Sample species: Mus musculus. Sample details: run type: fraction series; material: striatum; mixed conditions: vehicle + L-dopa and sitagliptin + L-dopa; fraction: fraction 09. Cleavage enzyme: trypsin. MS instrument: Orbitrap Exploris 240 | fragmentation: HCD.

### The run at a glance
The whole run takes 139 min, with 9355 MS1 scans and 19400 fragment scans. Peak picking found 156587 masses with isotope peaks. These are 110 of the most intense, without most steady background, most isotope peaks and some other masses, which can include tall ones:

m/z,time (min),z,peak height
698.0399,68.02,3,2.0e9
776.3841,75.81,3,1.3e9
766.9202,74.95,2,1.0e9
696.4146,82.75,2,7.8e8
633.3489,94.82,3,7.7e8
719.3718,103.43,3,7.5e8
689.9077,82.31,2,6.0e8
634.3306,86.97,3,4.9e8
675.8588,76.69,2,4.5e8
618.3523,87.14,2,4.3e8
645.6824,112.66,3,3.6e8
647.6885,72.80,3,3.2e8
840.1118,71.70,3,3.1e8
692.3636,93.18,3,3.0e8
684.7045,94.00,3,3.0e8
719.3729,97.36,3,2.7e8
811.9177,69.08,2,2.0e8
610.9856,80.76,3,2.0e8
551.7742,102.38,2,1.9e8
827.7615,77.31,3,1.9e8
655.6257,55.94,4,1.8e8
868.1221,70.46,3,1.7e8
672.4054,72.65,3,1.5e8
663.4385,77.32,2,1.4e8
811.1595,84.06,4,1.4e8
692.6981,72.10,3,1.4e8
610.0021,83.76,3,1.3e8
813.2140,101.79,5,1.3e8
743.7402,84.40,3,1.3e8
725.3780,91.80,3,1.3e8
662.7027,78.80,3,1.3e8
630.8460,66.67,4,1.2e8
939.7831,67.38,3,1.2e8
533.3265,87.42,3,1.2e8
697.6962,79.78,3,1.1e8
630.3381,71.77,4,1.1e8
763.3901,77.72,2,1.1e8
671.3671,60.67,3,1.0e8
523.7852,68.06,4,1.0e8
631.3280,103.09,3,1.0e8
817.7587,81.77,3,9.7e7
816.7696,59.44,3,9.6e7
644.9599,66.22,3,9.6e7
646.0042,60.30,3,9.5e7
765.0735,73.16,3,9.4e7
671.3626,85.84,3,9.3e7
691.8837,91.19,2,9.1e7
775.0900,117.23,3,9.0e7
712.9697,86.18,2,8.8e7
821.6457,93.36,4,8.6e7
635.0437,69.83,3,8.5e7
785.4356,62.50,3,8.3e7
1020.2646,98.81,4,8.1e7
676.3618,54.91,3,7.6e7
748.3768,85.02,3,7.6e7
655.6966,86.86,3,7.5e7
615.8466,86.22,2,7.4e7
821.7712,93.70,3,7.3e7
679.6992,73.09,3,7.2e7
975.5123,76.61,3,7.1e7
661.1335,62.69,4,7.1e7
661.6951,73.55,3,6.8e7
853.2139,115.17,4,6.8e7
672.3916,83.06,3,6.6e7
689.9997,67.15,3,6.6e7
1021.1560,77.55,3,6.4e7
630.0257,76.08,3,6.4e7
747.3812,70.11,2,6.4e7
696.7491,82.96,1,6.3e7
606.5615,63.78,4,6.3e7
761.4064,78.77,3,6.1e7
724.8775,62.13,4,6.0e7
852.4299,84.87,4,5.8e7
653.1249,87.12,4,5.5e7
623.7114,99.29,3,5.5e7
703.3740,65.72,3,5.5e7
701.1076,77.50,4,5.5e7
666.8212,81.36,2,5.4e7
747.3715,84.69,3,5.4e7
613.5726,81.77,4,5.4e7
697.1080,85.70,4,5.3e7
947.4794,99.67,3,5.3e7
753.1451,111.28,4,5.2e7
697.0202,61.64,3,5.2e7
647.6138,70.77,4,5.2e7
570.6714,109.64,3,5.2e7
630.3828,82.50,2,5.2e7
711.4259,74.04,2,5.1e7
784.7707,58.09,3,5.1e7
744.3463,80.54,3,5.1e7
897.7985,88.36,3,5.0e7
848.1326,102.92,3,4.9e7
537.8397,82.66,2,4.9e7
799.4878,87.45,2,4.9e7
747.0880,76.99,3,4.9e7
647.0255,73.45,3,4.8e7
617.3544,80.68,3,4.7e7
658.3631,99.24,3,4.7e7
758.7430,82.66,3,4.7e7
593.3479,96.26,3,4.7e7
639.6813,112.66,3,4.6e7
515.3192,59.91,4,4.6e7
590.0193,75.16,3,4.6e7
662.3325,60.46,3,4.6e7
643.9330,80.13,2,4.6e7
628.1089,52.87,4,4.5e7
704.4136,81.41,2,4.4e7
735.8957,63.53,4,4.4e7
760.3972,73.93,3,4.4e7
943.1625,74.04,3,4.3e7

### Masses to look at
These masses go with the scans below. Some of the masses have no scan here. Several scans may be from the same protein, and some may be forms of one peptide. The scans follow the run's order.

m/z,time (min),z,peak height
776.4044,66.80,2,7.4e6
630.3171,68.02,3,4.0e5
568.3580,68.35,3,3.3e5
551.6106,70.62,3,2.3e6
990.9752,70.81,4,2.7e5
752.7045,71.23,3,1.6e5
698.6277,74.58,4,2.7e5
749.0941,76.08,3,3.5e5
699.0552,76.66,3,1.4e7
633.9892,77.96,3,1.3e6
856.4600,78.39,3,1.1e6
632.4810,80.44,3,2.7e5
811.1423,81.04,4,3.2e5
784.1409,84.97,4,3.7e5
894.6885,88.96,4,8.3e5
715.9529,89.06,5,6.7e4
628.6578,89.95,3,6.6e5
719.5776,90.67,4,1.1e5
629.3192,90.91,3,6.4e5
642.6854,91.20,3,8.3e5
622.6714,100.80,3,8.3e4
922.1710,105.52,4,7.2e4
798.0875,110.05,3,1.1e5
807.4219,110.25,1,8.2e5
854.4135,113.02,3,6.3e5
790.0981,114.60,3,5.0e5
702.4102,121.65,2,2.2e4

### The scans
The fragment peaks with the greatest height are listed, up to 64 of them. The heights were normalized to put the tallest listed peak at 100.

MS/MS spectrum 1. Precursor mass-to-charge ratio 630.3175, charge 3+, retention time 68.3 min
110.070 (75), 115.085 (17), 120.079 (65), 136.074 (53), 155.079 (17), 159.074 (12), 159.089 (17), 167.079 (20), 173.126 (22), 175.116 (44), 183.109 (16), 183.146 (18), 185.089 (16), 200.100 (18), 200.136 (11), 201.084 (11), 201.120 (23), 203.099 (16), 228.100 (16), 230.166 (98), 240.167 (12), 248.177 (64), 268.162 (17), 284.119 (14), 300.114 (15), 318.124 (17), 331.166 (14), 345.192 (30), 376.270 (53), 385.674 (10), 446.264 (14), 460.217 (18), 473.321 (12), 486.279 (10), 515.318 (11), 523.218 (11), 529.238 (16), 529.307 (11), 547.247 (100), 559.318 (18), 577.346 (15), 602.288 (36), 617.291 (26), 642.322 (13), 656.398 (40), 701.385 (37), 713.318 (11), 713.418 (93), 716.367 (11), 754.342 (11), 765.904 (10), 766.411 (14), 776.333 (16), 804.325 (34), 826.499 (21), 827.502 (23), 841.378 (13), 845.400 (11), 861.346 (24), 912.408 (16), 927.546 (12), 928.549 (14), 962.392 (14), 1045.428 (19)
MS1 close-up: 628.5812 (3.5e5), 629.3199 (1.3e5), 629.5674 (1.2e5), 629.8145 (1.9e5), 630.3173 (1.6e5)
Sequence: (tmt)-N(deam)DSPC(cam)GTTIGPILASR
Assignment confidence: 0.99
From: Aspartyl aminopeptidase (Dnpep, Q9Z2W0)
Peaks accounted for:
y1 +R 175.116
y4 +LAS 446.264
y6 +PI 656.398
y7 +G 713.418
y8 +I 826.499
y9 +T 927.546
b1 +(tmt)-N(deam) 345.192
b2 +D 460.217
b3 +S 547.247
b5 +PC(cam) 804.325
b6 +G 861.346
b7 +T 962.392
b3-H2O 529.238
b8-H2O 1045.428
a5 776.333
int. IGP 268.162
int. DSP 300.114
cleaved tag 230.166

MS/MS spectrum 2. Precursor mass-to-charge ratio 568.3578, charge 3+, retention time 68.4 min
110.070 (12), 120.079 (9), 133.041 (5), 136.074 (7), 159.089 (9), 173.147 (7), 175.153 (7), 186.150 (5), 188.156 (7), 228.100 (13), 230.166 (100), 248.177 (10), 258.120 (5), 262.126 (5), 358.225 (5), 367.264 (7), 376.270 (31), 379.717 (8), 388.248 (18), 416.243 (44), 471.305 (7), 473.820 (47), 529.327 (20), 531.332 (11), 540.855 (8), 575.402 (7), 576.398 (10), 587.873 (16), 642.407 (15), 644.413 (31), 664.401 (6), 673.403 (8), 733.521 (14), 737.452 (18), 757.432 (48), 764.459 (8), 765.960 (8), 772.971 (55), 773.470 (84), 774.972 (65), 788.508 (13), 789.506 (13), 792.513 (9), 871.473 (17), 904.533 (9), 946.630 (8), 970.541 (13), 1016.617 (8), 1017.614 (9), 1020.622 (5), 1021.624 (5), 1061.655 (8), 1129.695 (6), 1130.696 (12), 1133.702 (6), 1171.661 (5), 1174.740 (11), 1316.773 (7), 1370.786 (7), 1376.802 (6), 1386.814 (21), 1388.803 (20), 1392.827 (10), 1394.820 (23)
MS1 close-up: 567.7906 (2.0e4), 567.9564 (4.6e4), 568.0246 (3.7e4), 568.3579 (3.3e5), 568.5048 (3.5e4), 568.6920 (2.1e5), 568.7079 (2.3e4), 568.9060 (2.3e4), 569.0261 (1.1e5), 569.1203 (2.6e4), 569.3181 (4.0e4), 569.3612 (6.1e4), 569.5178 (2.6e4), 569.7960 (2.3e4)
Sequence: (tmt)-WLLDNVK(tmt)K(tmt)
Assignment confidence: 0.99
From: Glycerol kinase (Gk, Q64516)
Peaks accounted for:
y1 +K(tmt) 376.270
y2 +K(tmt) 733.521
y2++ 367.264
y4 +NV 946.630
y4++ 473.820
y5 +D 1061.655
y5++ 531.332
y6 +L 1174.740
y6++ 587.873
y7++ +L 644.413
b1 +(tmt)-W 416.243
b2 +L 529.327
b3 +L 642.407
b4 +D 757.432
b5 +N 871.473
b6 +V 970.541
b7++ +K(tmt) 664.401
a1 388.248
imm. W 159.089
cleaved tag 230.166

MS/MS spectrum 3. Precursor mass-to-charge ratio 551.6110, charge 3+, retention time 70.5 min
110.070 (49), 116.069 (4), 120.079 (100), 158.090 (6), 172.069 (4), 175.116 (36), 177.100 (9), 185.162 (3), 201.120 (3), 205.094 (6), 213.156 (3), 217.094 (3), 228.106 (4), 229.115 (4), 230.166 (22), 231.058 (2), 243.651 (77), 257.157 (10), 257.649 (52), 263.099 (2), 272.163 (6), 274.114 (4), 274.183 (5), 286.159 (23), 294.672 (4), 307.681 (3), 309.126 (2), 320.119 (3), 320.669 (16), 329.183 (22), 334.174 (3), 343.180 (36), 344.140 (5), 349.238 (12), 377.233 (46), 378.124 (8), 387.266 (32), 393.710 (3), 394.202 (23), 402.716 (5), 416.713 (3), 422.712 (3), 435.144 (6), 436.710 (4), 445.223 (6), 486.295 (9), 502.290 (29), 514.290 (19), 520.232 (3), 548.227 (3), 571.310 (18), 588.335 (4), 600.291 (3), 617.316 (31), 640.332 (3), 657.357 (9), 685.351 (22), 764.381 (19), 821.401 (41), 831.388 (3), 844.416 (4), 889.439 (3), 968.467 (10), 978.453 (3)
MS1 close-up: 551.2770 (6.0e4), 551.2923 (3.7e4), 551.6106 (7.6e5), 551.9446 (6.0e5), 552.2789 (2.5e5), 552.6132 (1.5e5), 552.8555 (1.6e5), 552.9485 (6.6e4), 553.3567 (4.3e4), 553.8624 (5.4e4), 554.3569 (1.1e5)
Sequence: (tmt)-FHGNFGFDDLVR
Assignment confidence: 0.99
From: HCLS1-associated protein X-1 (Hax1, O35387)
Peaks accounted for:
y1 +R 175.116
y2 +V 274.183
y3 +L 387.266
y4 +D 502.290
y5 +D 617.316
y6 +F 764.381
y7 +G 821.401
y8 +F 968.467
b1 +(tmt)-F 377.233
b2 +H 514.290
b2++ 257.649
b3 +G 571.310
b3++ 286.159
b4 +N 685.351
b4++ 343.180
b5++ +F 416.713
b6 +G 889.439
b6++ 445.223
y1-NH3 158.090
y2-NH3 257.157
y5-NH3 600.291
b4-H2O++ 334.174
b6-NH3++ 436.710
a1 349.238
a2 486.295
a4 657.357
int. GN 172.069
int. FG-CO 177.100
int. LV-CO 185.162
int. DL-CO 201.120
int. FG 205.094
int. LV 213.156
int. DL 229.115
int. DD 231.058
int. FD 263.099
int. HGN 309.126
int. GFD 320.119
int. DDL 344.140
int. FDD 378.124
int. GFDD 435.144
imm. H 110.070
imm. F 120.079
cleaved tag 230.166

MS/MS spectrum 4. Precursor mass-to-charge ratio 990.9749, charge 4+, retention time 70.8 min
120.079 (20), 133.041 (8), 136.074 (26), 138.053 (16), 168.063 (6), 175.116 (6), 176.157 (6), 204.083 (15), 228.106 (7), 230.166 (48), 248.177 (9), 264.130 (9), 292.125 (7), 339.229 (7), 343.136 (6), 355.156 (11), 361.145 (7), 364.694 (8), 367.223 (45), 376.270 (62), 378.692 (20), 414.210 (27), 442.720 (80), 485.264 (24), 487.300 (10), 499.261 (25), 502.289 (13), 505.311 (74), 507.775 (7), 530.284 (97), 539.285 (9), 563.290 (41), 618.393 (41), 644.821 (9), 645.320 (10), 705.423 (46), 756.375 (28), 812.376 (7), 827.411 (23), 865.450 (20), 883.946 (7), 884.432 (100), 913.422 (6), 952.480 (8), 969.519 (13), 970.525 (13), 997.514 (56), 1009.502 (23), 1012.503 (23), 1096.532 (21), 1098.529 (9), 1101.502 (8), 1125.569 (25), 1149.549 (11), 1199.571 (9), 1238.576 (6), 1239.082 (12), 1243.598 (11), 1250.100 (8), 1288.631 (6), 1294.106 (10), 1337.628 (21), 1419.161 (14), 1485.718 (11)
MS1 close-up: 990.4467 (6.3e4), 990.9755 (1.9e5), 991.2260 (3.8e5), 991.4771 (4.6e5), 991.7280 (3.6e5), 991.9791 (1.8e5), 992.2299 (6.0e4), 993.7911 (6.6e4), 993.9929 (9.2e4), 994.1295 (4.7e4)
Sequence: (tmt)-HYPEAGIQYSSTTTGDGRPLDIEFSGSC(cam)SLEK(tmt)
Assignment confidence: 0.99
From: NADH dehydrogenase [ubiquinone] 1 alpha subcomplex subunit 10, mitochondrial (Ndufa10, Q99LC3)
Peaks accounted for:
y1 +K(tmt) 376.270
y2 +E 505.311
y3 +L 618.393
y4 +S 705.423
y5 +C(cam) 865.450
y6 +S 952.480
y7 +G 1009.502
y8 +S 1096.532
y9 +F 1243.598
y11 +IE 1485.718
y16++ 1012.503
y18++ +GD 1098.529
y20++ +TT 1199.571
y21++ +T 1250.100
b1 +(tmt)-H 367.223
b2 +Y 530.284
b4 +PE 756.375
b4++ 378.692
b5 +A 827.411
b5++ 414.210
b6 +G 884.432
b6++ 442.720
b7 +I 997.514
b7++ 499.261
b8 +Q 1125.569
b8++ 563.290
b9 +Y 1288.631
b9++ 644.821
b21++ 1238.576
y2-H2O 487.300
a1 339.229
a2 502.289
a7 969.519
int. QY-CO 264.130
int. QY 292.125
int. C(cam)SL-H2O 343.136
int. PEAG 355.156
int. C(cam)SL 361.145
imm. F 120.079
imm. C(cam) 133.041
imm. Y 136.074
cleaved tag 230.166
b9++ iso1 645.320
a7 iso1 970.525
b21++ iso1 1239.082

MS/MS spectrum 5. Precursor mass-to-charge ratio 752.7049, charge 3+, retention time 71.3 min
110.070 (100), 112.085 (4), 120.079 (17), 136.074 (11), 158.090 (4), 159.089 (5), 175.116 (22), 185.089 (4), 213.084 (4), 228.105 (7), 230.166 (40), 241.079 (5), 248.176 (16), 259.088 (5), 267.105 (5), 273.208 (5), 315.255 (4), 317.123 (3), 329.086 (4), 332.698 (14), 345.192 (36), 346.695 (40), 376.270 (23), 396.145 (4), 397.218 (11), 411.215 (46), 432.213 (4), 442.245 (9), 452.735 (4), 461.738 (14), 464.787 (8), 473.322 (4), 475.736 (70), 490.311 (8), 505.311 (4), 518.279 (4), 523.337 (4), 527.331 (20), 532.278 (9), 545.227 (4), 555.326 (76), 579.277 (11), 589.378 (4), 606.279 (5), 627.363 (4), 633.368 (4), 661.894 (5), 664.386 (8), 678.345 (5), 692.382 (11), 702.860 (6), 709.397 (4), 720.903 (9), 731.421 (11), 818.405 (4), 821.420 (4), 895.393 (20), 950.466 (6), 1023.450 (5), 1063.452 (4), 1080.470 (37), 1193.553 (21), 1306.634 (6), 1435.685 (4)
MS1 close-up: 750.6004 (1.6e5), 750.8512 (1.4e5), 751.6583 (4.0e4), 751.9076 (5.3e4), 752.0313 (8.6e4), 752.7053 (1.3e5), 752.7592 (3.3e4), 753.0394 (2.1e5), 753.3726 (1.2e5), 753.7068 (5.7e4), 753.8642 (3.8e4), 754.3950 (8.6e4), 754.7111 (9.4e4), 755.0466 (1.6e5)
Sequence: (tmt)-DPLHEELLGQGC(cam)VFQER
Assignment confidence: 0.99
From: Sarcosine dehydrogenase, mitochondrial (Sardh, Q99LB7)
Peaks accounted for:
y1 +R 175.116
y3 +QE 432.213
y4 +F 579.277
y5 +V 678.345
y7 +GC(cam) 895.393
y8 +Q 1023.450
y9 +G 1080.470
y10 +L 1193.553
y11 +L 1306.634
y12 +E 1435.685
b1 +(tmt)-D 345.192
b2 +P 442.245
b3 +L 555.326
b4 +H 692.382
b4++ 346.695
b5 +E 821.420
b5++ 411.215
b6 +E 950.466
b6++ 475.736
b7++ +L 532.278
y1-NH3 158.090
y9-NH3 1063.452
a3 527.331
a4 664.386
int. EE-H2O 241.079
int. EE 259.088
int. HE 267.105
int. GC(cam)V 317.123
int. HEE 396.145
int. PLHEE 606.279
imm. H 110.070
imm. R-NH3 112.085
imm. F 120.079
cleaved tag 230.166

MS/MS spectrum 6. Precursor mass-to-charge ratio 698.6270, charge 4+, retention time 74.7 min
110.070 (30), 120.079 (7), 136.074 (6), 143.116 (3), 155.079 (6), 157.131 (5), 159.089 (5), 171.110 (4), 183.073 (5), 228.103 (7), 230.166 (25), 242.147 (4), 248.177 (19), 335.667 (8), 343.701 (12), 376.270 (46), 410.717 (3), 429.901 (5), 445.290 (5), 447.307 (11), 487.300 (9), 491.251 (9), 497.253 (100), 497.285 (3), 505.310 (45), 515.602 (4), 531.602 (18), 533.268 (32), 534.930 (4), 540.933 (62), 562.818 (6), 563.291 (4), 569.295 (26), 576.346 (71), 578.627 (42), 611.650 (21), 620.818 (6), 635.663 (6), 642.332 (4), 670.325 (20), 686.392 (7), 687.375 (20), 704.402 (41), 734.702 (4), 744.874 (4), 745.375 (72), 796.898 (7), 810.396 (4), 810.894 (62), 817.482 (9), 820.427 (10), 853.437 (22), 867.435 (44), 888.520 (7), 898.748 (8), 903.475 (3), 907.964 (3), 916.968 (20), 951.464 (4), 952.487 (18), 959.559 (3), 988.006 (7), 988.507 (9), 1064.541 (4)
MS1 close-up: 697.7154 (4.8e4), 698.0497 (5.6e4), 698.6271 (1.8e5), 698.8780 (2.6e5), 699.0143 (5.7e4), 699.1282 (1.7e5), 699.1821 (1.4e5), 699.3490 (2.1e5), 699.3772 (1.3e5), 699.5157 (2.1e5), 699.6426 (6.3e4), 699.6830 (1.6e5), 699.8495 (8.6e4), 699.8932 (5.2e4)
Sequence: (tmt)-STDHPK(tmt)YSDMIVAAIQAEK(tmt)
Assignment confidence: 0.99
From: Histone H1.0 (H1-0, P10922)
Peaks accounted for:
y1 +K(tmt) 376.270
y2 +E 505.310
y3 +A 576.346
y4 +Q 704.402
y5 +I 817.482
y6 +A 888.520
y7 +A 959.559
b3 +(tmt)-STD 533.268
b4 +H 670.325
b4++ 335.667
b6++ +PK(tmt) 562.818
b7+++ +Y 429.901
b9++ +SD 745.375
b9+++ 497.253
b10++ +M 810.894
b10+++ 540.933
b11++ +I 867.435
b11+++ 578.627
b12++ +V 916.968
b12+++ 611.650
b13++ +A 952.487
b14++ +A 988.006
y2-H2O 487.300
y4-H2O 686.392
y4-NH3 687.375
y4-H2O++ 343.701
b12-H2O++ 907.964
a4 642.332
int. VA-CO 143.116
int. VA 171.110
int. IQ 242.147
int. PK(tmt)YSD 820.427
int. PK(tmt)YSDM 951.464
imm. H 110.070
imm. Y 136.074
cleaved tag 230.166
b14++ iso1 988.507

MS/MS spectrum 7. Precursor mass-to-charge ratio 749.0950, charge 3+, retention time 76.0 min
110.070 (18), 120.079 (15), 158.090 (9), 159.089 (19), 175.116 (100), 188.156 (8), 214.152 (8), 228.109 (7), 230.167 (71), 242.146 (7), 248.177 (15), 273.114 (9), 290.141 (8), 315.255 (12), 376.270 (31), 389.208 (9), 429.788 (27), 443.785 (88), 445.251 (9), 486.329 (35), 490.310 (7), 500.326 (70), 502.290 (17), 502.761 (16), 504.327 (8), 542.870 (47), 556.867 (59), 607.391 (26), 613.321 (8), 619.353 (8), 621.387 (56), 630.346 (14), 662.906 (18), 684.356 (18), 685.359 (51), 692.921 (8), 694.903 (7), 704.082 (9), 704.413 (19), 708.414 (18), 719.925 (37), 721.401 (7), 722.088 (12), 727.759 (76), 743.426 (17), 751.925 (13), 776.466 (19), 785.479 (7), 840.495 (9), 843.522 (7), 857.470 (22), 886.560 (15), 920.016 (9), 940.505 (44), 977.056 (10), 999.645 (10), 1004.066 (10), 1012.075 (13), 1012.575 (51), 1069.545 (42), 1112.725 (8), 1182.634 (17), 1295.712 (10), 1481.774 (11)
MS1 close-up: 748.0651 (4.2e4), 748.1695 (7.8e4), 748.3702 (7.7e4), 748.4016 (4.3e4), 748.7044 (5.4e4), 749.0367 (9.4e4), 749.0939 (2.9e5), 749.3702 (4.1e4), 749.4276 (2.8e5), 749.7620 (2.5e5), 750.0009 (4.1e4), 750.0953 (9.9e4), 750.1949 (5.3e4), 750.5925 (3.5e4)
Sequence: (tmt)-LK(tmt)GELIEM(ox)NLQIVDR
Assignment confidence: 0.99
From: Ribosome quality control complex subunit NEMF (Nemf, Q8CCP0)
Peaks accounted for:
y1 +R 175.116
y2 +D 290.141
y3 +V 389.208
y4 +I 502.290
y5 +Q 630.346
y6 +L 743.426
y7 +N 857.470
y8++ +M(ox) 502.761
b4 886.560
b4++ 443.785
b5 +L 999.645
b5++ 500.326
b6 +I 1112.725
b6++ 556.867
b7++ +E 621.387
b8++ +M(ox) 694.903
b9++ +N 751.925
y1-NH3 158.090
y2-NH3 273.114
y5-NH3 613.321
y8-CH4SO 940.505
y9-CH4SO 1069.545
y10-CH4SO 1182.634
y11-CH4SO 1295.712
y13-CH4SO 1481.774
a1 315.255
prec-CH4SO+++ 727.759
cleaved tag 230.167

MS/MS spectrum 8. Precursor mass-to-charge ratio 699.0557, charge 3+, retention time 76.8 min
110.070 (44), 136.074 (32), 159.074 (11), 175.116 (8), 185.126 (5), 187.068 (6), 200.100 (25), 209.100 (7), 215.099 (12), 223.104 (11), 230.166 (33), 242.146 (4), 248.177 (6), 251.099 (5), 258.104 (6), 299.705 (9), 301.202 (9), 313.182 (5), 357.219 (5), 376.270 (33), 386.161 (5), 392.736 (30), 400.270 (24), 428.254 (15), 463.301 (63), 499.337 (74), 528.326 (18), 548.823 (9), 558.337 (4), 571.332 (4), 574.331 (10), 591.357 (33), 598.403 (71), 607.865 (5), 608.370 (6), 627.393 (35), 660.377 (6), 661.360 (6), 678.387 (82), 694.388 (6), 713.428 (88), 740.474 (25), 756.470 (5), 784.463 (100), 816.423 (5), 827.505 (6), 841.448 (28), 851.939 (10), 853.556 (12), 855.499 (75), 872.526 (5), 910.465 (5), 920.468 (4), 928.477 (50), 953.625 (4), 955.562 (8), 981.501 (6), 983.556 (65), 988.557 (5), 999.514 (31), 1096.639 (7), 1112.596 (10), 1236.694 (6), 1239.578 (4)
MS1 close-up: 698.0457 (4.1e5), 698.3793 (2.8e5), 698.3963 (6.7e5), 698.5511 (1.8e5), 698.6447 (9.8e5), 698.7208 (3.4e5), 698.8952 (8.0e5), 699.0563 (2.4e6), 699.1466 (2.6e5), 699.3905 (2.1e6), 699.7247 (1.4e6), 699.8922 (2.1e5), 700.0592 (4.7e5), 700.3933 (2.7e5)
Sequence: not identified

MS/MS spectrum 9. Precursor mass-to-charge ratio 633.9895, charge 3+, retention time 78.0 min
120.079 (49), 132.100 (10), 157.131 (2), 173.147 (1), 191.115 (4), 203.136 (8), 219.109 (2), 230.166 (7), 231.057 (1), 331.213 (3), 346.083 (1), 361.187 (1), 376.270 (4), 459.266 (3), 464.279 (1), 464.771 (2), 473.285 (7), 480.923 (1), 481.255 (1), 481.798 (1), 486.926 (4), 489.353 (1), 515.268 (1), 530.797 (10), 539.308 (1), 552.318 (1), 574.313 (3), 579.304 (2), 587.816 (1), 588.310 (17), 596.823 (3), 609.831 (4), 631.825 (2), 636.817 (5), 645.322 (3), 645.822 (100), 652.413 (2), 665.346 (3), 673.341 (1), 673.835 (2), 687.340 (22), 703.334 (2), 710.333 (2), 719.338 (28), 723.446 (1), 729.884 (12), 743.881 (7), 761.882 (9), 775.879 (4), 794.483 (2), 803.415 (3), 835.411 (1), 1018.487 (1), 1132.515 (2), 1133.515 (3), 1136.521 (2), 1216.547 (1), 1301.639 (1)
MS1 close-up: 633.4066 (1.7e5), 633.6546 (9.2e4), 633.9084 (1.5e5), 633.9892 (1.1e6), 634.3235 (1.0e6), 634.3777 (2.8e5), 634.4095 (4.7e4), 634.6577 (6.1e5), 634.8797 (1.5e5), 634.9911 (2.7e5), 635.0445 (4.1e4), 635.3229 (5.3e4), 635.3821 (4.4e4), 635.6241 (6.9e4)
Sequence: (tmt)-TQEK(tmt)DDDM(ox)LFAL
Assignment confidence: 0.99
From: Target of Myb1 membrane trafficking protein (Tom1, O88746)
Peaks accounted for:
y1 +L 132.100
y2 +A 203.136
b1 +(tmt)-T 331.213
b2 +Q 459.266
b3 +E 588.310
b4++ +K(tmt) 473.285
b5++ +D 530.797
b7++ +DD 645.822
b8++ +M(ox) 719.338
b9++ +L 775.879
b4-H2O++ 464.279
b4-NH3++ 464.771
b6-H2O++ 579.304
b7-H2O++ 636.817
b8-H2O++ 710.333
int. FA-CO 191.115
int. FA 219.109
int. DD 231.057
int. DDD 346.083
int. K(tmt)DDD 703.334
imm. F 120.079
cleaved tag 230.166

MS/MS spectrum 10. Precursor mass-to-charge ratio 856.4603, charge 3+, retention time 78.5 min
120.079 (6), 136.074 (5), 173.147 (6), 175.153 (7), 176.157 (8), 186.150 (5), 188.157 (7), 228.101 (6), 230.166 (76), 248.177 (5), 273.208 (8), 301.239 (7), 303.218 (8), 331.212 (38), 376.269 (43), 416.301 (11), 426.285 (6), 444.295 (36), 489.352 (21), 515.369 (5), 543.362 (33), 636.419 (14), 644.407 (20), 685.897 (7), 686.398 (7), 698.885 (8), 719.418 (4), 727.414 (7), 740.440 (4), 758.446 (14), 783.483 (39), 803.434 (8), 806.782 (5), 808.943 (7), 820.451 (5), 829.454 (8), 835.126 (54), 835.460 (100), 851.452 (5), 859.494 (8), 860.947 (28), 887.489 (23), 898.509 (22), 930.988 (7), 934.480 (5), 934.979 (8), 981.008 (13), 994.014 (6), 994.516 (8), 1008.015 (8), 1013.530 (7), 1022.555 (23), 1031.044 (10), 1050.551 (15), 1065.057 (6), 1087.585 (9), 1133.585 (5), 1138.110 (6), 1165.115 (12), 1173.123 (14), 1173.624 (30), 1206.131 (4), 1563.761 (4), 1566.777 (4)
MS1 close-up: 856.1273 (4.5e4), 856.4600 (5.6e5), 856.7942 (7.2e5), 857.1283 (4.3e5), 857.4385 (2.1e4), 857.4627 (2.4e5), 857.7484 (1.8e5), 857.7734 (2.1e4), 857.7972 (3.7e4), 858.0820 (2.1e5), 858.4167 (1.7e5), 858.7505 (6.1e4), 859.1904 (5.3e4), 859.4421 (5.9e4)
Sequence: (tmt)-TIVTNEYM(ox)K(tmt)DDFFIK(tmt)
Assignment confidence: 0.99
From: Phosphatidylinositol transfer protein beta isoform (Pitpnb, P53811)
Peaks accounted for:
y1 +K(tmt) 376.269
y2 +I 489.352
y3 +F 636.419
y4 +F 783.483
y5 +D 898.509
y6 +D 1013.530
y7++ +K(tmt) 685.897
b1 +(tmt)-T 331.212
b2 +I 444.295
b3 +V 543.362
b4 +T 644.407
b5 +N 758.446
b6 +E 887.489
b7 +Y 1050.551
b2-H2O 426.285
b5-H2O 740.440
b8-CH4SO 1133.585
a1 303.218
a2 416.301
a3 515.369
a6 859.494
a7 1022.555
prec-CH4SO+++ 835.126
imm. F 120.079
imm. Y 136.074
cleaved tag 230.166
y7++ iso1 686.398
prec-CH4SO+++ iso1 835.460

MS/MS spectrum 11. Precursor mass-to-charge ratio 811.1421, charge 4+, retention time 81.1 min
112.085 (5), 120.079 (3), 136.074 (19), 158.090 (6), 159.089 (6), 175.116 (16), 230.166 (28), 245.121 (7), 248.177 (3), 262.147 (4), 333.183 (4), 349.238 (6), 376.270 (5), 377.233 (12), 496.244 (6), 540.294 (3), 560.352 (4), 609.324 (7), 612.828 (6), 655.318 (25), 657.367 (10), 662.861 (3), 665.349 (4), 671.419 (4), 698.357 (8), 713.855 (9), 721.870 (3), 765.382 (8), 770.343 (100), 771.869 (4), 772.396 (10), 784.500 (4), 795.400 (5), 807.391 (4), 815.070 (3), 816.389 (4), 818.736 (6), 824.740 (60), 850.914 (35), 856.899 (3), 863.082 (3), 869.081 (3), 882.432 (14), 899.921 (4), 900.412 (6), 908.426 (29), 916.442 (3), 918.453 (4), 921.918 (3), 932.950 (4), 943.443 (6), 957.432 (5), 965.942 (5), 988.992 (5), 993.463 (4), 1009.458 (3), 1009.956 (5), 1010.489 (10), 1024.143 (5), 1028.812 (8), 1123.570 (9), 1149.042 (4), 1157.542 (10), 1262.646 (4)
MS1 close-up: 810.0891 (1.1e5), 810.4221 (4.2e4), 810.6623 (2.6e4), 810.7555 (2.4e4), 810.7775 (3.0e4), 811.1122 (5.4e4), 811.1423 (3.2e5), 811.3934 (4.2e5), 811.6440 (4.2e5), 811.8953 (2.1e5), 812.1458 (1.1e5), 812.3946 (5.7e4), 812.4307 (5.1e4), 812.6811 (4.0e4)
Sequence: (tmt)-FYDDPK(tmt)SN(deam)DGNSYRLQSWLYASR
Assignment confidence: 0.99
From: NADH dehydrogenase [ubiquinone] 1 alpha subcomplex subunit 10, mitochondrial (Ndufa10, Q99LC3)
Peaks accounted for:
y1 +R 175.116
y2 +S 262.147
y3 +A 333.183
y4 +Y 496.244
y5 +L 609.324
y6 +W 795.400
y7 +S 882.432
y8 +Q 1010.489
y9 +L 1123.570
y11++ +YR 721.870
y12++ +S 765.382
y14++ +GN 850.914
y15++ +D 908.426
y16++ +N(deam) 965.942
y17++ +S 1009.458
y19+++ +PK(tmt) 824.740
y20+++ +D 863.082
b1 +(tmt)-F 377.233
b2 +Y 540.294
b3 +D 655.318
b4 +D 770.343
b6++ +PK(tmt) 612.828
b8++ +SN(deam) 713.855
b11++ +DGN 856.899
b12++ +S 900.412
b17+++ 816.389
y1-NH3 158.090
y2-NH3 245.121
y8-NH3 993.463
y10-NH3 1262.646
y15-NH3++ 899.921
y16-NH3++ 957.432
a1 349.238
int. DPK(tmt)S 657.367
int. PK(tmt)SN(deam)D 772.396
imm. R-NH3 112.085
imm. F 120.079
imm. Y 136.074
imm. W 159.089
cleaved tag 230.166
y17++ iso1 1009.956

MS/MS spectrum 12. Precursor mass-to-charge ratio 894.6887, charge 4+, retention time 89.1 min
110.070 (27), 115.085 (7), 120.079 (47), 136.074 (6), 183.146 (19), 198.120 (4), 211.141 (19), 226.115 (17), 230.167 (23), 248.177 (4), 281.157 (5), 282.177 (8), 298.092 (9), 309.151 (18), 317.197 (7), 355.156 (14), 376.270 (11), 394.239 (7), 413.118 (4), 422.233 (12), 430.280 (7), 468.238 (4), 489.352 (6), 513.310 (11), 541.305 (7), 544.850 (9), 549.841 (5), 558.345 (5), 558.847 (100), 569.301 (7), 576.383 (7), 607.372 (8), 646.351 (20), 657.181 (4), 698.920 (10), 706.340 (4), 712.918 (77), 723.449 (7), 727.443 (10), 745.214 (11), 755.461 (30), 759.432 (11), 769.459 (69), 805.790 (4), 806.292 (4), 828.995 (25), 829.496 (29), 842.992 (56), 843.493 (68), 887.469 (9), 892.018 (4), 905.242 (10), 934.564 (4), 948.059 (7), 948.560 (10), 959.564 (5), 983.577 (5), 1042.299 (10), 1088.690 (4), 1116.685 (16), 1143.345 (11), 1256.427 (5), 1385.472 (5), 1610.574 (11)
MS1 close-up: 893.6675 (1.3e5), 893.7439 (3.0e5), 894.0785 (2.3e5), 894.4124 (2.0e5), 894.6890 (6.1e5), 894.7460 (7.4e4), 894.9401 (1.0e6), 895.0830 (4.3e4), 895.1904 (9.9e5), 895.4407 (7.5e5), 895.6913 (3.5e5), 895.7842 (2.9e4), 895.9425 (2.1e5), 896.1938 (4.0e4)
Sequence: (tmt)-SISEIK(tmt)PPNLFPLAPQEITHC(cam)HDEDDD
Assignment confidence: 0.99
From: Cytosolic purine 5'-nucleotidase (Nt5c2, Q3V1L4)
Peaks accounted for:
y6 745.214
y7 +C(cam) 905.242
y8 +H 1042.299
y9 +T 1143.345
y10 +I 1256.427
y11 +E 1385.472
y13 +PQ 1610.574
y13++ 805.790
b1 +(tmt)-S 317.197
b2 +I 430.280
b4 +SE 646.351
b5 +I 759.432
b6 +K(tmt) 1116.685
b6++ 558.847
b7++ +P 607.372
b9++ +PN 712.918
b10++ +L 769.459
b11++ +F 842.992
b13++ +PL 948.059
b14++ +A 983.577
b6-H2O++ 549.841
a6 1088.690
int. PL-CO 183.146
int. PQ-CO 198.120
int. PL 211.141
int. PQ 226.115
int. PLA 282.177
int. HC(cam) 298.092
int. PPN 309.151
int. PQE 355.156
int. C(cam)HD 413.118
int. PPNL 422.233
int. PQEI 468.238
int. PPNLF 569.301
int. PQEITH 706.340
imm. H 110.070
imm. F 120.079
cleaved tag 230.167
y13++ iso1 806.292
b11++ iso1 843.493
b13++ iso1 948.560

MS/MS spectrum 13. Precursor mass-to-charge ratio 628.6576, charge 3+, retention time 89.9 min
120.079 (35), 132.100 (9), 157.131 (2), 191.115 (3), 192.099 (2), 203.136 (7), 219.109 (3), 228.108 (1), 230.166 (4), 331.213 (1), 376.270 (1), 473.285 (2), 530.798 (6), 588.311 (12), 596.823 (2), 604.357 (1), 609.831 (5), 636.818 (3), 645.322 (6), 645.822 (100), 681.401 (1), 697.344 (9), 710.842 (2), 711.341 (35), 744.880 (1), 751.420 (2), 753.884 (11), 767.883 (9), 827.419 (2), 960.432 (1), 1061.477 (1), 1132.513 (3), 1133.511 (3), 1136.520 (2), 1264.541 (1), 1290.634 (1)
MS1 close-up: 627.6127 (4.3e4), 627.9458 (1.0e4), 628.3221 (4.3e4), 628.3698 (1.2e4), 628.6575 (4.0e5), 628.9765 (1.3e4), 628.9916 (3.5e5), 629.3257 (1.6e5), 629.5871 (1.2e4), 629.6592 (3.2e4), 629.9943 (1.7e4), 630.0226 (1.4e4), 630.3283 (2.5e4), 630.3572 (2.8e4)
Relative to scan 9, this peptide measures about 16.00 Da lighter. Recurring here: scan 9's b1, b3, b4++, b5++, b7++, y1 and y2. Shifted by that mass, divided by the ion's charge: scan 9's b8++ to 711.341, b9++ to 767.883.
Sequence: (tmt)-TQEK(tmt)DDDMLFAL
Assignment confidence: 0.99
From: Target of Myb1 membrane trafficking protein (Tom1, O88746)
Peaks accounted for:
y1 +L 132.100
y2 +A 203.136
b1 +(tmt)-T 331.213
b3 +QE 588.311
b4++ +K(tmt) 473.285
b5++ +D 530.798
b7 +DD 1290.634
b7++ 645.822
b8++ +M 711.341
b9++ +L 767.883
b7-H2O++ 636.818
int. FA-CO 191.115
int. FA 219.109
imm. F 120.079
cleaved tag 230.166

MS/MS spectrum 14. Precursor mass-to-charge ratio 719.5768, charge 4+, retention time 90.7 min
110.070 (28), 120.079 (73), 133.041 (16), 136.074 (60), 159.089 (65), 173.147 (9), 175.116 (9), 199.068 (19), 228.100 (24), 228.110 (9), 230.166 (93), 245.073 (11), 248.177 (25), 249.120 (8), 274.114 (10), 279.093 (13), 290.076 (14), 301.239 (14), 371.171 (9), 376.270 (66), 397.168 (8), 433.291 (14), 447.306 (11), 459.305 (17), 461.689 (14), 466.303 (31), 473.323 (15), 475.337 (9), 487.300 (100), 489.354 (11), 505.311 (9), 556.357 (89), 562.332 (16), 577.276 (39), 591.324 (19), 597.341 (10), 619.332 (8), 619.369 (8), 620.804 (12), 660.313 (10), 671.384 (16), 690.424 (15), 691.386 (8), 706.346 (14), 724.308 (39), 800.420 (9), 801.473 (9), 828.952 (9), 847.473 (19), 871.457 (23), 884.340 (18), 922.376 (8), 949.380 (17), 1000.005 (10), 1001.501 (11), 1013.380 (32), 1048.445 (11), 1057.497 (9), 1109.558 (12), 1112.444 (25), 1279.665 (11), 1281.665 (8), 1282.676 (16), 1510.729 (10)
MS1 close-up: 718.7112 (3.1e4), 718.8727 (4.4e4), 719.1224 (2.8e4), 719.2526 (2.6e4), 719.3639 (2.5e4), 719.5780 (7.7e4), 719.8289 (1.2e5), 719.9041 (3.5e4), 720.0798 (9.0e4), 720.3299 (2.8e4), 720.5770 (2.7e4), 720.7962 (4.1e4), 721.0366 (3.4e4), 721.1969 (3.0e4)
Sequence: (tmt)-MSEM(ox)C(cam)EVLVYDSWEAEDPT(-h2o)K(tmt)
Assignment confidence: 0.85
From: NADH dehydrogenase [ubiquinone] 1 alpha subcomplex subunit 10, mitochondrial (Ndufa10, Q99LC3)
Peaks accounted for:
y1 +K(tmt) 376.270
y2 +T(-h2o) 459.305
y3 +P 556.357
y4 +D 671.384
y5 +E 800.420
y6 +A 871.457
b3 +(tmt)-MSE 577.276
b4 +M(ox) 724.308
b5 +C(cam) 884.340
b6 +E 1013.380
b7 +V 1112.444
b4-CH4SO 660.313
b6-CH4SO 949.380
b7-CH4SO 1048.445
imm. C(cam) 133.041
imm. Y 136.074
imm. W 159.089
cleaved tag 230.166

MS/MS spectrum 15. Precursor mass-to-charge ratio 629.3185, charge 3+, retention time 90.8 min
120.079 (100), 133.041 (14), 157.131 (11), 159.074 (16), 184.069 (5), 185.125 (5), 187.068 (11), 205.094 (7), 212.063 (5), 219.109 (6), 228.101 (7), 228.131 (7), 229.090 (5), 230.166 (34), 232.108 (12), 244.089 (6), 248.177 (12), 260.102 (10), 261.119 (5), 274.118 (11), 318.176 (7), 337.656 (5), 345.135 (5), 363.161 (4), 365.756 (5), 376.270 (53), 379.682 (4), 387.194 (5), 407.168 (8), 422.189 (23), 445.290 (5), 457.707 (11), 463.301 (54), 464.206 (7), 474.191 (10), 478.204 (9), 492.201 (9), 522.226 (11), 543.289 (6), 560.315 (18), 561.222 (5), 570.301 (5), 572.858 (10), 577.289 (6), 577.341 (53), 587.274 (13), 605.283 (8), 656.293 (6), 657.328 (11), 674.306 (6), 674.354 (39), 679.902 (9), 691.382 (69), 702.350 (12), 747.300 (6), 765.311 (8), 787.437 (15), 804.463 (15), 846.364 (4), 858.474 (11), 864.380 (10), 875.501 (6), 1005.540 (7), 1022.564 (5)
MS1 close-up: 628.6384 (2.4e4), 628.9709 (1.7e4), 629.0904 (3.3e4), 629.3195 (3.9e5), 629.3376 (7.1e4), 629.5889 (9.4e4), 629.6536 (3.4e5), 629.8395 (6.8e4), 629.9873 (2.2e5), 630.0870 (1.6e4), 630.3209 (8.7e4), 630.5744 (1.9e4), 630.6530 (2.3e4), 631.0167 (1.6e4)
Sequence: TGEGFLC(cam)VFAINNSK(tmt)
Assignment confidence: 0.99
From: GTPase NRas (Nras, P08556)
Peaks accounted for:
y1 +K(tmt) 376.270
y2 +S 463.301
y3 +N 577.341
y4 +N 691.382
y5 +I 804.463
y6 +A 875.501
y7 +F 1022.564
b2 +TG 159.074
b4 +EG 345.135
b5 +F 492.201
b6 +L 605.283
b7 +C(cam) 765.311
b8 +V 864.380
y2-H2O 445.290
y3-NH3 560.315
y4-NH3 674.354
y5-NH3 787.437
y6-NH3 858.474
y7-NH3 1005.540
b5-H2O 474.191
b6-H2O 587.274
b7-H2O 747.300
b8-H2O 846.364
a5 464.206
a6 577.289
int. AI-CO 157.131
int. AI 185.125
int. GE 187.068
int. GF 205.094
int. FA 219.109
int. IN 228.131
int. NN 229.090
int. C(cam)V-CO 232.108
int. GEG 244.089
int. C(cam)V 260.102
int. LC(cam) 274.118
int. GFL 318.176
int. C(cam)VF 407.168
int. GFLC(cam) 478.204
imm. F 120.079
imm. C(cam) 133.041
cleaved tag 230.166

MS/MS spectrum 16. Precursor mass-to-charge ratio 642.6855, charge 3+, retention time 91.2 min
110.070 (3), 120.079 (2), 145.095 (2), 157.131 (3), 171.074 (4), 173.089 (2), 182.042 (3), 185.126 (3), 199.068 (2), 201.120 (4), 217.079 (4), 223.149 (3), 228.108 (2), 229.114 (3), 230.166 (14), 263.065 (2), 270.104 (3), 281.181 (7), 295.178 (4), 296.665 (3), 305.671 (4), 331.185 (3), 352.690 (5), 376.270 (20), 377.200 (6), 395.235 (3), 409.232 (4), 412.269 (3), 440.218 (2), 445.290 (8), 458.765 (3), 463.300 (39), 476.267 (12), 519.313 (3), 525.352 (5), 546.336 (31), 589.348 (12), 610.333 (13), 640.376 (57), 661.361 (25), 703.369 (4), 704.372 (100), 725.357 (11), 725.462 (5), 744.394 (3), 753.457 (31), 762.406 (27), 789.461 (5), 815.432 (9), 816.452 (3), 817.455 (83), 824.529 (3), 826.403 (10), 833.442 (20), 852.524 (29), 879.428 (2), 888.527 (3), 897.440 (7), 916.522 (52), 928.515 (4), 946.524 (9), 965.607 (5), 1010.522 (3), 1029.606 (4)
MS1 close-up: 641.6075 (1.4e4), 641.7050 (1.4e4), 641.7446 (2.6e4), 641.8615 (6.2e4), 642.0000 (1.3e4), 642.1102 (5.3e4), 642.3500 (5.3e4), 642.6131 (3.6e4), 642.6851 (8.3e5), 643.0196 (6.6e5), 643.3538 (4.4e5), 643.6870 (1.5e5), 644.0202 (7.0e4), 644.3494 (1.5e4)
Sequence: (tmt)-M(ox)VIDIVLATDM(ox)SK(tmt)
Assignment confidence: 0.99
From: 3',5'-cyclic-AMP phosphodiesterase 4D (Pde4d, Q01063)
Peaks accounted for:
y1 +K(tmt) 376.270
y2 +S 463.300
y3 +M(ox) 610.333
y3++ 305.671
y4 +D 725.357
y5 +T 826.403
y6 +A 897.440
y7 +L 1010.522
b1 +(tmt)-M(ox) 377.200
b2 +V 476.267
b3 +I 589.348
b4 +D 704.372
b5 +I 817.455
b6 +V 916.522
b7 +L 1029.606
y2-H2O 445.290
y2-H2O++ 223.149
y3-CH4SO 546.336
y3-H2O++ 296.665
y4-CH4SO 661.361
y5-CH4SO 762.406
y6-CH4SO 833.442
y6-H2O 879.428
y6-H2O++ 440.218
y7-CH4SO 946.524
b2-CH4SO 412.269
b3-CH4SO 525.352
b4-CH4SO 640.376
b5-CH4SO 753.457
b6-CH4SO 852.524
b7-CH4SO 965.607
a5 789.461
a6 888.527
int. AT-CO 145.095
int. LA-CO 157.131
int. AT 173.089
int. LA 185.126
int. TD-H2O 199.068
int. ID-CO 201.120
int. TD 217.079
int. ID 229.114
int. DM(ox) 263.065
cleaved tag 230.166

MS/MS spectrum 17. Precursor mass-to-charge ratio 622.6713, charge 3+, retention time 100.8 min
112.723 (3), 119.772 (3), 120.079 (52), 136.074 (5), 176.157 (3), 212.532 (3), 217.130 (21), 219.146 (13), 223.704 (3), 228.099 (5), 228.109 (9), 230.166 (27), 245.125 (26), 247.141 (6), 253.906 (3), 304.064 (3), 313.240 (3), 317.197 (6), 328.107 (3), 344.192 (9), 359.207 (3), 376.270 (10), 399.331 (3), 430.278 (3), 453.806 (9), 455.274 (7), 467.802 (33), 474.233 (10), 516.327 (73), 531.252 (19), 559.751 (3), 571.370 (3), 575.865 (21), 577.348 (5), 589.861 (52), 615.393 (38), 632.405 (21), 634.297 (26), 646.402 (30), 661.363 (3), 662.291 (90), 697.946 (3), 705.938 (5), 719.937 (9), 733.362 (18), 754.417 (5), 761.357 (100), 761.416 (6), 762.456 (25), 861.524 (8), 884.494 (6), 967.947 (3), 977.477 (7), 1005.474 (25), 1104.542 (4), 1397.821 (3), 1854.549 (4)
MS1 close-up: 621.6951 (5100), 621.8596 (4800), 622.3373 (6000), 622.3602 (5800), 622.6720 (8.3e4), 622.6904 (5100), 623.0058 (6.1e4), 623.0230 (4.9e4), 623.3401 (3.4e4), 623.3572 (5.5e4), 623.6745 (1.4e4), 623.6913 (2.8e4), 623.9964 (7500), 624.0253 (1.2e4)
Sequence: (tmt)-EDGMVPFVFVGT(-h2o)K(tmt)
Assignment confidence: 0.90
From: RNA-binding protein FXR1 (Fxr1, Q61584)
Peaks accounted for:
y1 +K(tmt) 376.270
y3 +GT(-h2o) 516.327
y4 +V 615.393
y5 +F 762.456
y6 +V 861.524
b1 +(tmt)-E 359.207
b2 +D 474.233
b3 +G 531.252
b4 +M 662.291
b5 +V 761.357
b7 +PF 1005.474
b8 +V 1104.542
a4 634.297
a5 733.362
a7 977.477
int. PF-CO 217.130
int. FV-CO 219.146
int. PF 245.125
int. FV 247.141
int. VPF 344.192
imm. F 120.079
cleaved tag 230.166

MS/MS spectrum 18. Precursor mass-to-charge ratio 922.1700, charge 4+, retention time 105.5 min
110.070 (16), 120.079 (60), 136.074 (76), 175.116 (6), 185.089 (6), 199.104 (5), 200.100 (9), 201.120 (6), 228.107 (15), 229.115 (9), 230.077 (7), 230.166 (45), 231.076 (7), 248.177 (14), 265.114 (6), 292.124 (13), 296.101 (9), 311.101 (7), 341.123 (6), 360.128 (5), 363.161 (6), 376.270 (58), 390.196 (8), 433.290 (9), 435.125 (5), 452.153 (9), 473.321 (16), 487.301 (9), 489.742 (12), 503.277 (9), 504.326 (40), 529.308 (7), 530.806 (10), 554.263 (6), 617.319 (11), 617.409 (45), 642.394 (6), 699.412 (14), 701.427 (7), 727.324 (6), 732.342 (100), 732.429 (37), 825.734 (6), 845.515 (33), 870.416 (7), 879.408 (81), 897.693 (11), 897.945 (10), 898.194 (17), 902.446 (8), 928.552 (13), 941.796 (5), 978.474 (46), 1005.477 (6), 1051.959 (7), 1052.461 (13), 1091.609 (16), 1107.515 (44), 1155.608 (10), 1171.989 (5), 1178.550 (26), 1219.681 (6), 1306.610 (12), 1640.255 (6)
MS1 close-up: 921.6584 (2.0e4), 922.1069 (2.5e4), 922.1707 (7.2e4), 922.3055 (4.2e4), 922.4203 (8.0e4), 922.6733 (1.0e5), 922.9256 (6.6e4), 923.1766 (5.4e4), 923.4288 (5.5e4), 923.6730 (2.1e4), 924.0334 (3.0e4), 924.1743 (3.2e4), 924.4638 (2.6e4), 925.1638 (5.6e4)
Sequence: (tmt)-C(cam)LNDFVEAQM(ox)TYYAQC(cam)YQYM(ox)LDLQK(tmt)
Assignment confidence: 0.99
From: Endophilin-B1 (Sh3glb1, Q9JK48)
Peaks accounted for:
y1 +K(tmt) 376.270
y2 +Q 504.326
y3 +L 617.409
y4 +D 732.429
y5 +L 845.515
y7 +YM(ox) 1155.608
b1 +(tmt)-C(cam) 390.196
b2 +L 503.277
b3 +N 617.319
b4 +D 732.342
b5 +F 879.408
b6 +V 978.474
b7 +E 1107.515
b8 +A 1178.550
b9 +Q 1306.610
y2-NH3 487.301
y6-CH4SO 928.552
y7-CH4SO 1091.609
int. AQ 200.100
int. VE-CO 201.120
int. VE 229.115
int. TY 265.114
int. YQ 292.124
int. YM(ox) 311.101
int. AQC(cam) 360.128
int. YAQ 363.161
int. QC(cam)Y 452.153
imm. F 120.079
imm. Y 136.074
cleaved tag 230.166

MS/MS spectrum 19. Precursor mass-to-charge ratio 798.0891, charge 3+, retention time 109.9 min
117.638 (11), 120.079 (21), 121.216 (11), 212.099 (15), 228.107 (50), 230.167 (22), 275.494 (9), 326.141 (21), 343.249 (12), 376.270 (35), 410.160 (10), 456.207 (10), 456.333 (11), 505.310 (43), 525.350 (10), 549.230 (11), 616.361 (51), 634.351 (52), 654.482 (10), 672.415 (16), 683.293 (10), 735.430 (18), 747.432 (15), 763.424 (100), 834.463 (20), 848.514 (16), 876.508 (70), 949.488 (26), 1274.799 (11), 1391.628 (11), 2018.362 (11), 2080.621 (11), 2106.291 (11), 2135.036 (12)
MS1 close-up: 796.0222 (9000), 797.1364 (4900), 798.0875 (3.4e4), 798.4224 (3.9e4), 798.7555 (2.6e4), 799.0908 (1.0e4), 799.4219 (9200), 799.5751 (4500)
Sequence: (tmt)-LLC(cam)FLPNNELDSLEEK(tmt)
Assignment confidence: 0.99
From: E3 ubiquitin-protein ligase listerin (Ltn1, Q6A009)
Peaks accounted for:
y1 +K(tmt) 376.270
y2 +E 505.310
y3 +E 634.351
y4 +L 747.432
y5 +S 834.463
y6 +D 949.488
b1 +(tmt)-L 343.249
b2 +L 456.333
b3 +C(cam) 616.361
b4 +F 763.424
b5 +L 876.508
a4 735.430
a5 848.514
int. PN 212.099
int. PNN 326.141
int. PNNELD 683.293
imm. F 120.079
cleaved tag 230.167

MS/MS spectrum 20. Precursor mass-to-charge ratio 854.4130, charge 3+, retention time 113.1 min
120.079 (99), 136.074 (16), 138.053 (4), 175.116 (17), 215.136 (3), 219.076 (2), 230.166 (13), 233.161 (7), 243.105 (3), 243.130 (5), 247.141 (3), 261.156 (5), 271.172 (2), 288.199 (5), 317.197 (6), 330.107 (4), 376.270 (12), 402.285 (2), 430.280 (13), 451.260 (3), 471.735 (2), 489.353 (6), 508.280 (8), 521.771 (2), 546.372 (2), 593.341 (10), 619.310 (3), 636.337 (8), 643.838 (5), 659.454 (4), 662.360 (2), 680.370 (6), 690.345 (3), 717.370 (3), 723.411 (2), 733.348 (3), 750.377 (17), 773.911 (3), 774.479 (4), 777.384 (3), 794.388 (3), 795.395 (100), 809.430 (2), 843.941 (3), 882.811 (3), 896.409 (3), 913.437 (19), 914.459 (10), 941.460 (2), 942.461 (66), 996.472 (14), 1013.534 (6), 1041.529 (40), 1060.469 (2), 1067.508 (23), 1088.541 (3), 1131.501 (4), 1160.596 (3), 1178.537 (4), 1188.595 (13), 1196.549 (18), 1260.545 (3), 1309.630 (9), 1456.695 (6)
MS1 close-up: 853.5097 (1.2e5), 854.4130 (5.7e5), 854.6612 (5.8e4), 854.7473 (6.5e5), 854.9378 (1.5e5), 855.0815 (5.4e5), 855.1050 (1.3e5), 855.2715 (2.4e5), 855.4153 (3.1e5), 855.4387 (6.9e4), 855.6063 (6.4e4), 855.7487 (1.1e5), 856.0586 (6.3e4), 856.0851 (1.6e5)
Sequence: (tmt)-SIYSDFVFLEAM(ox)YNQGYIR
Assignment confidence: 0.99
From: NADH dehydrogenase [ubiquinone] 1 alpha subcomplex subunit 10, mitochondrial (Ndufa10, Q99LC3)
Peaks accounted for:
y1 +R 175.116
y2 +I 288.199
y3 +Y 451.260
y4 +G 508.280
y5 +Q 636.337
y6 +N 750.377
y7 +Y 913.437
y8 +M(ox) 1060.469
y9 +A 1131.501
y10 +E 1260.545
b1 +(tmt)-S 317.197
b2 +I 430.280
b3 +Y 593.341
b4 +S 680.370
b5 +D 795.395
b6 +F 942.461
b7 +V 1041.529
b8 +F 1188.595
y2-NH3 271.172
y5-NH3 619.310
y6-NH3 733.348
y7-NH3 896.409
y8-CH4SO 996.472
y9-CH4SO 1067.508
y10-CH4SO 1196.549
y11-CH4SO 1309.630
y12-CH4SO 1456.695
b4-H2O 662.360
b5-H2O 777.384
a2 402.285
a7 1013.534
a8 1160.596
int. LE-CO 215.136
int. AM(ox) 219.076
int. FL-CO 233.161
int. NQ 243.105
int. LE 243.130
int. FV 247.141
int. FL 261.156
imm. F 120.079
imm. Y 136.074
cleaved tag 230.166

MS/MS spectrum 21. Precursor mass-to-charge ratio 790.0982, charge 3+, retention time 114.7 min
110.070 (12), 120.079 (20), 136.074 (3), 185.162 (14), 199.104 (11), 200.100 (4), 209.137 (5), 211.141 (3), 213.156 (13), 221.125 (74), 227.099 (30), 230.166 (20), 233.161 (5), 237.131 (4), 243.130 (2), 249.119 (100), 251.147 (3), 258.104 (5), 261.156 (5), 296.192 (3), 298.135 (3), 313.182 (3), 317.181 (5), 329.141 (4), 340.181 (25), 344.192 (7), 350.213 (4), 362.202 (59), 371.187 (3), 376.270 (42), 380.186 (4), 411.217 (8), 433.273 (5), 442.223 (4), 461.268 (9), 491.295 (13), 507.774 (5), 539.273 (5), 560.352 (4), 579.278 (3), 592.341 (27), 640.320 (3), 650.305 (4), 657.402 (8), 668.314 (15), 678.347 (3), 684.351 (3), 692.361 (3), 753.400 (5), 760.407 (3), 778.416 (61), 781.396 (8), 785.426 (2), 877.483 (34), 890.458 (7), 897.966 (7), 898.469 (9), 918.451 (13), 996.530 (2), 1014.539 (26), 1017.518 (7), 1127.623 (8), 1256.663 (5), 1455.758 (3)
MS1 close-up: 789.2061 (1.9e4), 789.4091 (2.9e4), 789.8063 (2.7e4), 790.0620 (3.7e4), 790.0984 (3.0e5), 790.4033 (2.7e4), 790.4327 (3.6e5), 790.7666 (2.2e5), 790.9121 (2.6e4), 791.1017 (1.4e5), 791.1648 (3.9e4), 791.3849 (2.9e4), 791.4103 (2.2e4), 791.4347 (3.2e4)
Sequence: TFLVIPELAQELHVWTDK(tmt)
Assignment confidence: 0.99
From: Cytosolic purine 5'-nucleotidase (Nt5c2, Q3V1L4)
Peaks accounted for:
y1 +K(tmt) 376.270
y2 +D 491.295
y3 +T 592.341
y4 +W 778.416
y5 +V 877.483
y6 +H 1014.539
y6++ 507.774
y7 +L 1127.623
y8 +E 1256.663
y10 +AQ 1455.758
y13++ +PEL 897.966
b2 +TF 249.119
b3 +L 362.202
b4 +V 461.268
y4-H2O 760.407
y6-H2O 996.530
y9-NH3++ 684.351
b3-H2O 344.192
a2 221.125
a4 433.273
int. LV-CO 185.162
int. PE-CO 199.104
int. AQ 200.100
int. HV-CO 209.137
int. IP 211.141
int. LV 213.156
int. PE 227.099
int. FL-CO 233.161
int. HV 237.131
int. EL 243.130
int. LH 251.147
int. QE 258.104
int. FL 261.156
int. LAQ 313.182
int. AQE 329.141
int. IPE 340.181
int. LHV 350.213
int. QEL 371.187
int. ELH 380.186
int. PELA 411.217
int. ELAQ 442.223
int. PELAQ 539.273
int. PELAQE 668.314
imm. H 110.070
imm. F 120.079
cleaved tag 230.166
y13++ iso1 898.469

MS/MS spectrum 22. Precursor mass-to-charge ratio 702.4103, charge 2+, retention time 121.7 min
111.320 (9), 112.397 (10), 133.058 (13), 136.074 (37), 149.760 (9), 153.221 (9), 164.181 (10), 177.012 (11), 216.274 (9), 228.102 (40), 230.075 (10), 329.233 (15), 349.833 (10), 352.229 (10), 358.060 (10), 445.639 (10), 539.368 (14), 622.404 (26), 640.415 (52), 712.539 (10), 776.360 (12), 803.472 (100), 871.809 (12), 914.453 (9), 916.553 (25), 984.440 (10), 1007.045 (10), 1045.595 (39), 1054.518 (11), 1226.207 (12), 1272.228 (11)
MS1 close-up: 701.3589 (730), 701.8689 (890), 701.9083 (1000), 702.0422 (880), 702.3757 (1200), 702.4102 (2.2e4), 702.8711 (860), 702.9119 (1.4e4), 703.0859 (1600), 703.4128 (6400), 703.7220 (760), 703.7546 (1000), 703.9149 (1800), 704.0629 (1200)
Sequence: (tmt)-VPITYLELLN
Assignment confidence: 0.99
From: Endophilin-B1 (Sh3glb1, Q9JK48)
Peaks accounted for:
y1 +N 133.058
b1 +(tmt)-V 329.233
b3 +PI 539.368
b4 +T 640.415
b5 +Y 803.472
b6 +L 916.553
b7 +E 1045.595
b4-H2O 622.404
imm. Y 136.074

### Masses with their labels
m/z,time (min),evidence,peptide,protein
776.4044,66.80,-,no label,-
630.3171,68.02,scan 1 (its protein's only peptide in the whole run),(tmt)-N(deam)DSPC(cam)GTTIGPILASR,Dnpep (rests on one peptide)
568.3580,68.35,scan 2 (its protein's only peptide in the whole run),(tmt)-WLLDNVK(tmt)K(tmt),Gk (rests on one peptide)
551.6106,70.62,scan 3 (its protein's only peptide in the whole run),(tmt)-FHGNFGFDDLVR,Hax1 (rests on one peptide)
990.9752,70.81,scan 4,(tmt)-HYPEAGIQYSSTTTGDGRPLDIEFSGSC(cam)SLEK(tmt),Ndufa10
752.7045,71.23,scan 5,(tmt)-DPLHEELLGQGC(cam)VFQER,Sardh
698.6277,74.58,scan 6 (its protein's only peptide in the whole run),(tmt)-STDHPK(tmt)YSDMIVAAIQAEK(tmt),H1-0 (rests on one peptide)
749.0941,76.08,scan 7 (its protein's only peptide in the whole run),(tmt)-LK(tmt)GELIEM(ox)NLQIVDR,Nemf (rests on one peptide)
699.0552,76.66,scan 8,no label,-
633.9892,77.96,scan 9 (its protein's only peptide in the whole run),(tmt)-TQEK(tmt)DDDM(ox)LFAL,Tom1 (rests on one peptide)
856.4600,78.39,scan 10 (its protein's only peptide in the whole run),(tmt)-TIVTNEYM(ox)K(tmt)DDFFIK(tmt),Pitpnb (rests on one peptide)
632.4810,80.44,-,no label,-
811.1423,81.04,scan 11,(tmt)-FYDDPK(tmt)SN(deam)DGNSYRLQSWLYASR,Ndufa10
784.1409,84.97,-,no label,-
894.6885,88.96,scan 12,(tmt)-SISEIK(tmt)PPNLFPLAPQEITHC(cam)HDEDDD,Nt5c2
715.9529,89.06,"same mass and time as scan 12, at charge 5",(tmt)-SISEIK(tmt)PPNLFPLAPQEITHC(cam)HDEDDD,Nt5c2
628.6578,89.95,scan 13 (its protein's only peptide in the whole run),(tmt)-TQEK(tmt)DDDMLFAL,Tom1 (rests on one peptide)
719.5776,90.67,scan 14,(tmt)-MSEM(ox)C(cam)EVLVYDSWEAEDPT(-h2o)K(tmt),Ndufa10
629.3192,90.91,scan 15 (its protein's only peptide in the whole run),TGEGFLC(cam)VFAINNSK(tmt),Nras (rests on one peptide)
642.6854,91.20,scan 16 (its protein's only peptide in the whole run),(tmt)-M(ox)VIDIVLATDM(ox)SK(tmt),Pde4d (rests on one peptide)
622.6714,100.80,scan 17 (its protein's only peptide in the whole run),(tmt)-EDGMVPFVFVGT(-h2o)K(tmt),Fxr1 (rests on one peptide)
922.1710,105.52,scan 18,(tmt)-C(cam)LNDFVEAQM(ox)TYYAQC(cam)YQYM(ox)LDLQK(tmt),Sh3glb1
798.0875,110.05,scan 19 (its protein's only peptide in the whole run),(tmt)-LLC(cam)FLPNNELDSLEEK(tmt),Ltn1 (rests on one peptide)
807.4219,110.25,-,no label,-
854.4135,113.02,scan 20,(tmt)-SIYSDFVFLEAM(ox)YNQGYIR,Ndufa10
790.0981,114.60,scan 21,TFLVIPELAQELHVWTDK(tmt),Nt5c2
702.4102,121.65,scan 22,(tmt)-VPITYLELLN,Sh3glb1

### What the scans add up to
- Scans 4, 11, 14 and 20: 4 peptides of NADH dehydrogenase [ubiquinone] 1 alpha subcomplex subunit 10, mitochondrial (Ndufa10, Q99LC3). These scans cover residues 85-139, 162-180 and 249-268 of its 355 residues.
- Scans 12 and 21: 2 peptides of Cytosolic purine 5'-nucleotidase (Nt5c2, Q3V1L4). These scans cover residues 368-385 and 527-553 of its 560 residues.
- Scans 18 and 22: 2 peptides of Endophilin-B1 (Sh3glb1, Q9JK48). These scans cover residues 226-250 and 356-365 of its 365 residues.